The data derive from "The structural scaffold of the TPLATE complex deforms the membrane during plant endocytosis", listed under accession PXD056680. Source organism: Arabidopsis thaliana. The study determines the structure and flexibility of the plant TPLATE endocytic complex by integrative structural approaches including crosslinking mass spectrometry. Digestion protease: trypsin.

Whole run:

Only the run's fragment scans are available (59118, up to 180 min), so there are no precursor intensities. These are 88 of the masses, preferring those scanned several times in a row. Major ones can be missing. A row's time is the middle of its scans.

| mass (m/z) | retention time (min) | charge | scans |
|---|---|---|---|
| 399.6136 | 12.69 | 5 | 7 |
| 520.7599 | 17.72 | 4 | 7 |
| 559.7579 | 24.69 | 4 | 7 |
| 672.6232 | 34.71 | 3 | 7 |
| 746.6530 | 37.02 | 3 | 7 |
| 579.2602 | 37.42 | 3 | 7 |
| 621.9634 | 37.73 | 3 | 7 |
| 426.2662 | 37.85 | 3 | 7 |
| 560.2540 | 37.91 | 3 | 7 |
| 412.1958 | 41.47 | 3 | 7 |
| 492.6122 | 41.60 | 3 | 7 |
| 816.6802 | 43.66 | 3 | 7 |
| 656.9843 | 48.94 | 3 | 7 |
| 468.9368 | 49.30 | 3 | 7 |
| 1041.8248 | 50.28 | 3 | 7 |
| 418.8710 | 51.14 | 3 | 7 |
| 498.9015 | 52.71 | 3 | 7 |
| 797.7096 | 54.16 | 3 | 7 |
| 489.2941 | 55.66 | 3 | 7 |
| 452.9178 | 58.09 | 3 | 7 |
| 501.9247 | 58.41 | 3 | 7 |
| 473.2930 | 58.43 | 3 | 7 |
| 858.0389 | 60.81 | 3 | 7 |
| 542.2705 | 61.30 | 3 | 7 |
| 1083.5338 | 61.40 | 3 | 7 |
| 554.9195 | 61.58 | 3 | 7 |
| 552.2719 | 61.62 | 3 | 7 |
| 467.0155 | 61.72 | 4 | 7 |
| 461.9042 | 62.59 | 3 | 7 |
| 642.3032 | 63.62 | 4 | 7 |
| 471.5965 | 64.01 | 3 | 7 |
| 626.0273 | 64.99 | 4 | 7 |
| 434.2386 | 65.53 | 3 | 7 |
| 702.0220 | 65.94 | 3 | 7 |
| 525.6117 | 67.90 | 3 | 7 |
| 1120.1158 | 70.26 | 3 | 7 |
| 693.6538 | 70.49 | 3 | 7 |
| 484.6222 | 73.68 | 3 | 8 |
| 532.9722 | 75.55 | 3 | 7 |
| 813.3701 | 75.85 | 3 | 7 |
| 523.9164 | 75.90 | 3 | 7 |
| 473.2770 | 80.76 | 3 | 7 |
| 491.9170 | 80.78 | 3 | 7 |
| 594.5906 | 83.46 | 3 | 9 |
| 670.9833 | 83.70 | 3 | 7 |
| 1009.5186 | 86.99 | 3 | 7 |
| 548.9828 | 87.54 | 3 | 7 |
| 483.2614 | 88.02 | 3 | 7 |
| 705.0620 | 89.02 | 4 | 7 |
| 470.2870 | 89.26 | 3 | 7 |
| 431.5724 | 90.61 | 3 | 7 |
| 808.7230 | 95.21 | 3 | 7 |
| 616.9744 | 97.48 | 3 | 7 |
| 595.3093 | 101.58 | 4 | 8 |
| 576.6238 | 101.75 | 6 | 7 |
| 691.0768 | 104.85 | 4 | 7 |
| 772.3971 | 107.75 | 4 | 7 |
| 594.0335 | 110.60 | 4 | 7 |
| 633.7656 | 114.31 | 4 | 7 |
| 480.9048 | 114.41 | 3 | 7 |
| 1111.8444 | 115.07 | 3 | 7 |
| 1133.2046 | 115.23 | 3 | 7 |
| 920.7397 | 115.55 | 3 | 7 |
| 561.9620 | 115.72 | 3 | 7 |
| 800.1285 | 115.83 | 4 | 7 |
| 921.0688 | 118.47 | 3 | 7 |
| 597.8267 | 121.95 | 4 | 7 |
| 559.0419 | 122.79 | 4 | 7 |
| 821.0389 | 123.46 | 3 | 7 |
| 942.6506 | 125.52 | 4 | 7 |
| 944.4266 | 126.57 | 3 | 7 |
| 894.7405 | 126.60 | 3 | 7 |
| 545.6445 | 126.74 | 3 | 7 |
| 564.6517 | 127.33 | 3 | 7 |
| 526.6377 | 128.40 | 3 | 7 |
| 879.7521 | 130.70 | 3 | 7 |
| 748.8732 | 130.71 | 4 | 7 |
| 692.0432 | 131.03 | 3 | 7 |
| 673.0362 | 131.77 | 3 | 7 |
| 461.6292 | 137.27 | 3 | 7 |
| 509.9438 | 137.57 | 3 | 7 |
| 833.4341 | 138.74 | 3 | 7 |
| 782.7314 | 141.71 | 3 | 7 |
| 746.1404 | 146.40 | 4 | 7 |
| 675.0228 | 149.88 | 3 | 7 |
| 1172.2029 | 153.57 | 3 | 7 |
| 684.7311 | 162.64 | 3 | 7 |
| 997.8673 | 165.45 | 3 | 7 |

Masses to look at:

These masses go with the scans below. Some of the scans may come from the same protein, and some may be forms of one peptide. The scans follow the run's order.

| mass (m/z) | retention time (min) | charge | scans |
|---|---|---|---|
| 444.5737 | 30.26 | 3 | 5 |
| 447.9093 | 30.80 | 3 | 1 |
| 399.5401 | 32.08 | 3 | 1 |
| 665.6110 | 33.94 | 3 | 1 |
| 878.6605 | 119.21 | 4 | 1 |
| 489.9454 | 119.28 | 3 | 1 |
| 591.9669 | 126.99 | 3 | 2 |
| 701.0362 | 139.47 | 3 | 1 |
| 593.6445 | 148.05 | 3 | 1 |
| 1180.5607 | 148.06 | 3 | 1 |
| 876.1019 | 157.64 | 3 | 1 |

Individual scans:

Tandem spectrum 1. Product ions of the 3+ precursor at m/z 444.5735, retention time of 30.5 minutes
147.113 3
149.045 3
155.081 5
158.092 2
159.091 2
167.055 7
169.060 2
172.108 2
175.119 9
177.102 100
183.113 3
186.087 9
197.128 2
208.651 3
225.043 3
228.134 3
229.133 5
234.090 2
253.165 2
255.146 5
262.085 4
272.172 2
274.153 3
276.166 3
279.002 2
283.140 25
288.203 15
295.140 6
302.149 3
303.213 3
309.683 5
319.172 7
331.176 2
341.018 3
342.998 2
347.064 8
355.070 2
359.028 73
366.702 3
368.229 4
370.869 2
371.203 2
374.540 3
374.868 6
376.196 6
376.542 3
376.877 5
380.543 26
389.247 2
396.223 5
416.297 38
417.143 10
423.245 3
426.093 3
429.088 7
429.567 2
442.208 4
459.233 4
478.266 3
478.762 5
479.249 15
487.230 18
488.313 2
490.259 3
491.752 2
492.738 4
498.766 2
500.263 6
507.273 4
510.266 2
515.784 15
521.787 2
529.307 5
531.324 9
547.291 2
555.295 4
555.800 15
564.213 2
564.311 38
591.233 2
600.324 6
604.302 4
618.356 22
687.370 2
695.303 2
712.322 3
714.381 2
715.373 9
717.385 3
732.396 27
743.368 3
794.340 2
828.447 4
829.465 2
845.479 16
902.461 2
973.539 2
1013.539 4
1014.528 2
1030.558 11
Fragment annotation: 147.113 = y1 | 303.213 = y2 | 416.297 = y3 | 208.651 = y3 2+ | 531.324 = y4 | 618.356 = y5 | 309.683 = y5 2+ | 732.396 = y6 | 366.702 = y6 2+ | 845.479 = y7 | 423.245 = y7 2+ | 973.539 = y8 | 1030.558 = y9 | 515.784 = y9 2+ | 564.311 = y10 2+ | 376.542 = y10 3+ | 302.149 = b2 | 487.230 = b4 | 714.381 = y6-H2O | 715.373 = y6-NH3 | 828.447 = y7-NH3 | 478.266 = y8-H2O 2+ | 478.762 = y8-NH3 2+ | 1013.539 = y9-NH3 | 507.273 = y9-NH3 2+ | 555.800 = y10-NH3 2+ | 177.102 = a1 | 274.153 = a2 | 331.176 = a3 | 459.233 = a4 | 155.081 = int(PG) | 158.092 = int(GQ-CO) | 186.087 = int(GQ) | 228.134 = int(LN) | 283.140 = int(PGQ) | 396.223 = int(PGQL) | 510.266 = int(PGQLN) | 376.877 = y10 3+ isotope
Possible sequences:
* [+57.0215]-FPGQLNSDLRK [probable]
From: Tubulin beta-7 chain (TUBB7, P29515) (or a close relative)

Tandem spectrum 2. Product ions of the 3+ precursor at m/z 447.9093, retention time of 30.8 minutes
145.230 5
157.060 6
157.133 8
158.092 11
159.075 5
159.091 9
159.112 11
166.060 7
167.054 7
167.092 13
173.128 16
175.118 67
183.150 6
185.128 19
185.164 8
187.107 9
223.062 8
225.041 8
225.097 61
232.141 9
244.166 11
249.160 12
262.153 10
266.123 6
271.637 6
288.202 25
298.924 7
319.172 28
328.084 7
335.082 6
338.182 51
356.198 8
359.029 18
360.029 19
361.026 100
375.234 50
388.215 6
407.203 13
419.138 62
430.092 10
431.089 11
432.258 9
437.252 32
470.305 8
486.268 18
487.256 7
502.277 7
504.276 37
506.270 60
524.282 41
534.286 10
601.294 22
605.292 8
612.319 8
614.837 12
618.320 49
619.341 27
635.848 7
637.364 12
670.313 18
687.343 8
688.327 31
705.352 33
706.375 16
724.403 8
Fragment annotation: 175.118 = y1 | 288.202 = y2 | 375.234 = y3 | 504.276 = y4 | 618.320 = y5 | 705.352 = y6 | 225.097 = b2 | 338.182 = b3 | 437.252 = b4 | 524.282 = b5 | 637.364 = b6 | 724.403 = b7 | 158.092 = y1-NH3 | 486.268 = y4-H2O | 601.294 = y5-NH3 | 687.343 = y6-H2O | 688.327 = y6-NH3 | 506.270 = b5-H2O | 159.112 = int(VS-CO) | 187.107 = int(VS)
Possible sequences:
* SHLVSLSNESLR [confident]
From: Ubiquitin carboxyl-terminal hydrolase 24 (UBP24, Q9FPS3)

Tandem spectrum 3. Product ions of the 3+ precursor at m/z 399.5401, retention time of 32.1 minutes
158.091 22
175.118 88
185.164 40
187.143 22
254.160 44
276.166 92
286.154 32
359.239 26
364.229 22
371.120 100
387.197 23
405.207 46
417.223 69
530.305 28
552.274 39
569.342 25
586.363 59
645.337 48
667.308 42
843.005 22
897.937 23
Fragment annotation: 175.118 = y1 | 276.166 = y2 | 405.207 = y3 | 552.274 = y4 | 667.308 = y5 | 254.160 = b2 | 417.223 = b3 | 530.305 = b4 | 645.337 = b5 | 158.091 = y1-NH3 | 387.197 = y3-H2O
Possible sequences:
* RPYLDFETR [confident]
From: non-specific serine/threonine protein kinase (Q8RY37)

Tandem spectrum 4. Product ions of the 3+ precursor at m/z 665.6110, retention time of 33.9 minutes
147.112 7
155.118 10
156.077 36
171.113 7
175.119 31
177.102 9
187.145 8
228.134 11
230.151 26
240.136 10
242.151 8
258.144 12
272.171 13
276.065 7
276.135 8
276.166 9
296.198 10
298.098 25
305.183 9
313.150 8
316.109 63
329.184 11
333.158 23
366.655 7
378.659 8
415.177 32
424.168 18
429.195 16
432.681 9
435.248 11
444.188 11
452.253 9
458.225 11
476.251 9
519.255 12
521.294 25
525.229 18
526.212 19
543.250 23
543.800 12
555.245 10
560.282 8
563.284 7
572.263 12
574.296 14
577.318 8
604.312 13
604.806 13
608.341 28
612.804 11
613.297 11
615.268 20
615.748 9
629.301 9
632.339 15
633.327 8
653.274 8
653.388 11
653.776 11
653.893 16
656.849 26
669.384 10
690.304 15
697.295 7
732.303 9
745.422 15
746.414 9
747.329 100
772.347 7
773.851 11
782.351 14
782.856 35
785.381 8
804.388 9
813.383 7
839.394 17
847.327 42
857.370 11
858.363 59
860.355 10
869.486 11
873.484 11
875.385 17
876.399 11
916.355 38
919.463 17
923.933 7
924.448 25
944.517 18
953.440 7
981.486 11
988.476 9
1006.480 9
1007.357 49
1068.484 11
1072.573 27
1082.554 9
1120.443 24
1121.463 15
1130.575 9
Fragment annotation: 156.077 = y1 | 316.109 = y2 | 415.177 = y3 | 690.304 = y5 | 747.329 = y6 | 875.385 = y7 | 988.476 = y8 | 258.144 = b2 | 329.184 = b3 | 458.225 = b4 | 572.263 = b5 | 732.303 = b6 | 366.655 = b6 2+ | 847.327 = b7 | 424.168 = b7 2+ | 1007.357 = b8 | 1120.443 = b9 | 653.274 = b11 2+ | 298.098 = y2-H2O | 525.229 = y4-H2O | 526.212 = y4-NH3 | 858.363 = y7-NH3 | 240.136 = b2-H2O | 555.245 = b5-NH3 | 615.748 = b10-H2O 2+ | 230.151 = a2 | 333.158 = int(QGF) | 653.776 = b11 2+ isotope
Possible sequences:
* KEAENC[+57.0215]DC[+57.0215]LQGFQVC[+57.0215]H [confident]
From: Tubulin beta-7 chain (TUBB7, P29515) (or a close relative)

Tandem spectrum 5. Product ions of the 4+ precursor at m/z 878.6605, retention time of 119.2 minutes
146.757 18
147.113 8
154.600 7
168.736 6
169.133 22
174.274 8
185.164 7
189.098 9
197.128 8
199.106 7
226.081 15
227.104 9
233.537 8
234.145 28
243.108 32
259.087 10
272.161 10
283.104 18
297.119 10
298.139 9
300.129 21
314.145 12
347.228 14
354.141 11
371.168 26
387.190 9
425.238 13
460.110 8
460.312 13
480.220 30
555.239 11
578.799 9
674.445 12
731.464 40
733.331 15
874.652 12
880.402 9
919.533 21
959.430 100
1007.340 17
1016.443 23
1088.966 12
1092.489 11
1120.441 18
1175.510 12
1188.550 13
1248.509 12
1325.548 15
Fragment annotation: 147.113 = y1 | 234.145 = y2 | 347.228 = y3 | 460.312 = y4 | 674.445 = y6 | 731.464 = y7 | 919.533 = y9 | 1007.340 = b8 | 1120.441 = b9 | 1248.509 = b10 | 1088.966 = b18 2+ | 1325.548 = b25 2+ | 555.239 = b5-NH3 | 272.161 = int(GTL)
Possible sequences:
* KEAENC[+57.0215]DC[+57.0215]LQGFQVC[+57.0215]HSLGGGTGSGMGTLLISK [probable]
From: Tubulin beta-7 chain (TUBB7, P29515) (or a close relative)

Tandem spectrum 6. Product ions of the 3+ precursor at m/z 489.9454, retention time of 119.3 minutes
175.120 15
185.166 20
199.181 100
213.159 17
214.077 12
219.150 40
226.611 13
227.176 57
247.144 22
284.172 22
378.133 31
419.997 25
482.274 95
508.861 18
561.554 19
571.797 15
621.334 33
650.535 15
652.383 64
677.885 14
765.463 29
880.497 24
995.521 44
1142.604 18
Fragment annotation: 284.172 = y2 | 482.274 = y4 | 652.383 = y6 | 765.463 = y7 | 880.497 = y8 | 995.521 = y9 | 1142.604 = y10 | 571.797 = y10 2+ | 621.334 = y11 2+ | 677.885 = y12 2+ | 227.176 = b2 | 199.181 = a2 | 185.166 = int(LV-CO) | 213.159 = int(LV) | 219.150 = int(VF-CO) | 247.144 = int(VF) | 378.133 = int(FDD)
Possible sequences:
* LLVFDDLGLPTHK [confident]
From: Large ribosomal subunit protein uL4m (At2g20060, A0A654EZG3)

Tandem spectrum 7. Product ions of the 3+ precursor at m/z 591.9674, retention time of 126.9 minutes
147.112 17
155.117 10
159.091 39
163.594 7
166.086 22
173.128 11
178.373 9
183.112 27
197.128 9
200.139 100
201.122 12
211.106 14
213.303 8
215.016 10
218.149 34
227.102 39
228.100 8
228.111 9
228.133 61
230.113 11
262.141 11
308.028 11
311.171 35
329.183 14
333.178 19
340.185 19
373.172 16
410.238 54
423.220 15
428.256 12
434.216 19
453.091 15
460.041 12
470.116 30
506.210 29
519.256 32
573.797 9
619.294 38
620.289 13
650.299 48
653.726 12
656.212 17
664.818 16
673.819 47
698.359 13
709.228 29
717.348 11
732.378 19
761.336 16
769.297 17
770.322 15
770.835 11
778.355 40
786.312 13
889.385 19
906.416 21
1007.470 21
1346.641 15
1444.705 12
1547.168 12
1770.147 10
Fragment annotation: 147.112 = y1 | 218.149 = y2 | 333.178 = y3 | 519.256 = y4 | 650.299 = y5 | 778.355 = y6 | 906.416 = y7 | 1007.470 = y8 | 1346.641 = y11 | 673.819 = y11 2+ | 228.133 = b2 | 329.183 = b3 | 428.256 = b4 | 201.122 = y2-NH3 | 761.336 = y6-NH3 | 889.385 = y7-NH3 | 664.818 = y11-H2O 2+ | 211.106 = b2-NH3 | 311.171 = b3-H2O | 410.238 = b4-H2O | 200.139 = a2 | 197.128 = int(VP) | 227.102 = int(PE) | 230.113 = int(TQ) | 340.185 = int(PEL) | 159.091 = imm(W)
Possible sequences:
* NLTVPELTQQMWDAK [confident]
From: Tubulin beta-7 chain (TUBB7, P29515)

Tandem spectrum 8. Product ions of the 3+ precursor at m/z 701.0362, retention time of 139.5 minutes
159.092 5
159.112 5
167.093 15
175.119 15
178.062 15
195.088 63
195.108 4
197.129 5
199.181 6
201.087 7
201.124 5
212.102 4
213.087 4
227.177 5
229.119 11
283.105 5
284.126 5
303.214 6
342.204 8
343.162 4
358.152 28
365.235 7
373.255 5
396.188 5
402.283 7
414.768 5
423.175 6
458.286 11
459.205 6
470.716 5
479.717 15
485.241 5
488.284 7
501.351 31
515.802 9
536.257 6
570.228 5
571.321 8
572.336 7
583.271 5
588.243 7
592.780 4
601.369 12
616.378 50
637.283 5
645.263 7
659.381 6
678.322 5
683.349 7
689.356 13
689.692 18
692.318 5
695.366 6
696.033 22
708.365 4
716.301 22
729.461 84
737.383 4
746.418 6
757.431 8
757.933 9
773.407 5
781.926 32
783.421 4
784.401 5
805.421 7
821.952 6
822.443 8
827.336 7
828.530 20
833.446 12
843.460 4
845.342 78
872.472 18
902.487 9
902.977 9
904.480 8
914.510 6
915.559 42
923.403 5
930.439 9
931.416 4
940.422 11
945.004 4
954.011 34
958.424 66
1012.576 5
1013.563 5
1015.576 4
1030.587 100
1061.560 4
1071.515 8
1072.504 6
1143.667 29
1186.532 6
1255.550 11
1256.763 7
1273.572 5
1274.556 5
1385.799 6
Fragment annotation: 303.214 = y2 | 402.283 = y3 | 501.351 = y4 | 616.378 = y5 | 729.461 = y6 | 365.235 = y6 2+ | 828.530 = y7 | 414.768 = y7 2+ | 915.559 = y8 | 458.286 = y8 2+ | 1030.587 = y9 | 515.802 = y9 2+ | 1143.667 = y10 | 572.336 = y10 2+ | 1256.763 = y11 | 1385.799 = y12 | 757.431 = y14 2+ | 821.952 = y15 2+ | 872.472 = y16 2+ | 954.011 = y17 2+ | 195.088 = b2 | 358.152 = b3 | 459.205 = b4 | 588.243 = b5 | 645.263 = b6 | 716.301 = b7 | 845.342 = b8 | 423.175 = b8 2+ | 958.424 = b9 | 479.717 = b9 2+ | 1071.515 = b10 | 536.257 = b10 2+ | 1186.532 = b11 | 1273.572 = b12 | 637.283 = b12 2+ | 1012.576 = y9-H2O | 1013.563 = y9-NH3 | 945.004 = y17-H2O 2+ | 570.228 = b5-H2O | 827.336 = b8-H2O | 940.422 = b9-H2O | 470.716 = b9-H2O 2+ | 1255.550 = b12-H2O | 167.093 = a2 | 695.366 = parent-NH3 3+ | 199.181 = int(LI-CO) | 201.087 = int(AE) | 201.124 = int(ID-CO) | 227.177 = int(LI) | 229.119 = int(ID) | 342.204 = int(LID) | 757.933 = y14 2+ isotope
Possible sequences:
* GHYTEGAELIDSVLDVVRK [confident]
From: Tubulin beta-7 chain (TUBB7, P29515) (or a close relative)

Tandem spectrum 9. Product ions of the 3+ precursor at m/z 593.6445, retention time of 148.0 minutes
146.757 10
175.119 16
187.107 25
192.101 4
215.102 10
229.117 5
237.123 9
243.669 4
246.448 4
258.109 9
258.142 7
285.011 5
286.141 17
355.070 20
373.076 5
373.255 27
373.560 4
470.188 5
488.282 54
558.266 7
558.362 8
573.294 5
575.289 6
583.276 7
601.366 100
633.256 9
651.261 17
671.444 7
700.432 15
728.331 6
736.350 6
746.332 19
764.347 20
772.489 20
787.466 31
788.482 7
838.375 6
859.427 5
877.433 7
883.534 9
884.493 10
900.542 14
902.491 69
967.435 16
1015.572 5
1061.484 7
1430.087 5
Fragment annotation: 175.119 = y1 | 373.255 = y3 | 488.282 = y4 | 601.366 = y5 | 700.432 = y6 | 787.466 = y7 | 902.491 = y8 | 1015.572 = y9 | 651.261 = b6 | 764.347 = b7 | 877.433 = b8 | 633.256 = b6-H2O | 746.332 = b7-H2O | 1061.484 = b10-H2O | 237.123 = a2 | 736.350 = a7 | 187.107 = int(SV) | 215.102 = int(DV) | 229.117 = int(ID) | 258.109 = int(EGA)
Possible sequences:
* YTEGAELIDSVLDVVR [confident]
From: Tubulin beta-7 chain (TUBB7, P29515) (or a close relative)

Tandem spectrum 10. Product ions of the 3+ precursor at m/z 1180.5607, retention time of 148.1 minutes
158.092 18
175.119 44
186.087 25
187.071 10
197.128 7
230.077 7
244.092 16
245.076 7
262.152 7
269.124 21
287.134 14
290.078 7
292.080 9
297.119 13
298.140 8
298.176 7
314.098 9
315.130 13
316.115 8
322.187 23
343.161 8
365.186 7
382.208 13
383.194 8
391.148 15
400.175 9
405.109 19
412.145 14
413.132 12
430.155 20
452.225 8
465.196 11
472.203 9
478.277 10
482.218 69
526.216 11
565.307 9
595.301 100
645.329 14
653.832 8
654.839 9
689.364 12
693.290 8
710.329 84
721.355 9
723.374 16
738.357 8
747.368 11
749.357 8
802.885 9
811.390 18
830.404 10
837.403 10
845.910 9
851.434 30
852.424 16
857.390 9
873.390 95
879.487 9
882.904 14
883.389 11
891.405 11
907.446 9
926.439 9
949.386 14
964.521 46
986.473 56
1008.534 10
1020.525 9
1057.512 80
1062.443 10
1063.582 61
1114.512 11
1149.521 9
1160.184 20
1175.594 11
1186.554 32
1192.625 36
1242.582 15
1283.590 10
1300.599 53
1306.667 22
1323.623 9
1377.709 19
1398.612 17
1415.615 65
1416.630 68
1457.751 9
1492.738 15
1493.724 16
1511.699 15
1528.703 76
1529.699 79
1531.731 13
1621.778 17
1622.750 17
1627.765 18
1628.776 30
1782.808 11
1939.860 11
Fragment annotation: 175.119 = y1 | 322.187 = y2 | 482.218 = y3 | 595.301 = y4 | 710.329 = y5 | 873.390 = y6 | 986.473 = y7 | 1057.512 = y8 | 1186.554 = y9 | 1300.599 = y10 | 1415.615 = y11 | 1528.703 = y12 | 1627.765 = y13 | 186.087 = b2 | 287.134 = b3 | 723.374 = b7 | 851.434 = b8 | 964.521 = b9 | 1063.582 = b10 | 1192.625 = b11 | 1306.667 = b12 | 653.832 = b12 2+ | 1377.709 = b13 | 689.364 = b13 2+ | 1492.738 = b14 | 1621.778 = b15 | 811.390 = b15 2+ | 891.405 = b16 2+ | 1529.699 = b27 2+ | 465.196 = y3-NH3 | 693.290 = y5-NH3 | 1283.590 = y10-NH3 | 1398.612 = y11-NH3 | 1511.699 = y12-NH3 | 269.124 = b3-H2O | 382.208 = b4-H2O | 383.194 = b4-NH3 | 1175.594 = b11-NH3 | 645.329 = b12-NH3 2+ | 738.357 = b14-NH3 2+ | 802.885 = b15-NH3 2+ | 882.904 = b16-NH3 2+ | 158.092 = a2 | 187.071 = int(AD) | 230.077 = int(DN) | 244.092 = int(EN) | 245.076 = int(DE) | 290.078 = int(EC[+57.0215]) | 292.080 = int(C[+57.0215]M) | 297.119 = int(ENA-H2O) | 315.130 = int(ENA) | 316.115 = int(ADE) | 343.161 = int(VEN) | 391.148 = int(C[+57.0215]MV) | 405.109 = int(DEC[+57.0215]) | 430.155 = int(ENAD) | 452.225 = int(SVHQ) | 472.203 = int(LDNE) | 478.277 = int(VHQL) | 1416.630 = y11 isotope | 1628.776 = y13 isotope
Possible sequences:
* NATLSVHQLVENADEC[+57.0215]MVLDNEALYDIC[+57.0215]FR [probable]
From: Tubulin beta-7 chain (TUBB7, P29515) (or a close relative)

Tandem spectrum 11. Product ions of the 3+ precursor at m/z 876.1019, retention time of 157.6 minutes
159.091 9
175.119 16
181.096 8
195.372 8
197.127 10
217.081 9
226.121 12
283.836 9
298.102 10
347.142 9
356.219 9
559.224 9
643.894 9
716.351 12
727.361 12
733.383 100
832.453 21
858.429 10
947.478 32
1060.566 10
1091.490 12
Fragment annotation: 175.119 = y1 | 733.383 = y7 | 832.453 = y8 | 947.478 = y9 | 1060.566 = y10 | 727.361 = b8 | 716.351 = y7-NH3 | 197.127 = int(VP) | 217.081 = int(SE)
Possible sequences:
* ADSPTLAAFSEFISELDVPSSSSIR [probable]
From: Ubiquitin carboxyl-terminal hydrolase 24 (UBP24, Q9FPS3)

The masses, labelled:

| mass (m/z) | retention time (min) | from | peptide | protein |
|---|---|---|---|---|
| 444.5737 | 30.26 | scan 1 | [+57.0215]-FPGQLNSDLRK | TUBB7 (or a close relative) |
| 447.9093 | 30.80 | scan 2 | SHLVSLSNESLR | UBP24 |
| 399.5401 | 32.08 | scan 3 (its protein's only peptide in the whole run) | RPYLDFETR | non-specific serine/threonine protein kinase (Q8RY37) (rests on one peptide) |
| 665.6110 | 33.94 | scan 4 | KEAENC[+57.0215]DC[+57.0215]LQGFQVC[+57.0215]H | TUBB7 (or a close relative) |
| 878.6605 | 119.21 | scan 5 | KEAENC[+57.0215]DC[+57.0215]LQGFQVC[+57.0215]HSLGGGTGSGMGTLLISK | TUBB7 (or a close relative) |
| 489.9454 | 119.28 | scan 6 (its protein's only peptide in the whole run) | LLVFDDLGLPTHK | Large ribosomal subunit protein uL4m (A0A654EZG3) (rests on one peptide) |
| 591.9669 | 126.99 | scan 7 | NLTVPELTQQMWDAK | TUBB7 |
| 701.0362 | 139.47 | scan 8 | GHYTEGAELIDSVLDVVRK | TUBB7 (or a close relative) |
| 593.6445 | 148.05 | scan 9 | YTEGAELIDSVLDVVR | TUBB7 (or a close relative) |
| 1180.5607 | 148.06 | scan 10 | NATLSVHQLVENADEC[+57.0215]MVLDNEALYDIC[+57.0215]FR | TUBB7 (or a close relative) |
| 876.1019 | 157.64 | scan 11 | ADSPTLAAFSEFISELDVPSSSSIR | UBP24 |

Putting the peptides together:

- Scans 1, 4, 5, 7, 8, 9 and 10: 7 peptides of Tubulin beta-7 chain (TUBB7, P29515). These scans cover residues 104-154, 184-213, 242-252 and 283-297 of its 449 residues. 6 of the peptides could also come from a close relative.
- Scans 2 and 11: 2 peptides of Ubiquitin carboxyl-terminal hydrolase 24 (UBP24, Q9FPS3). These scans cover residues 236-260 and 481-492 of its 551 residues.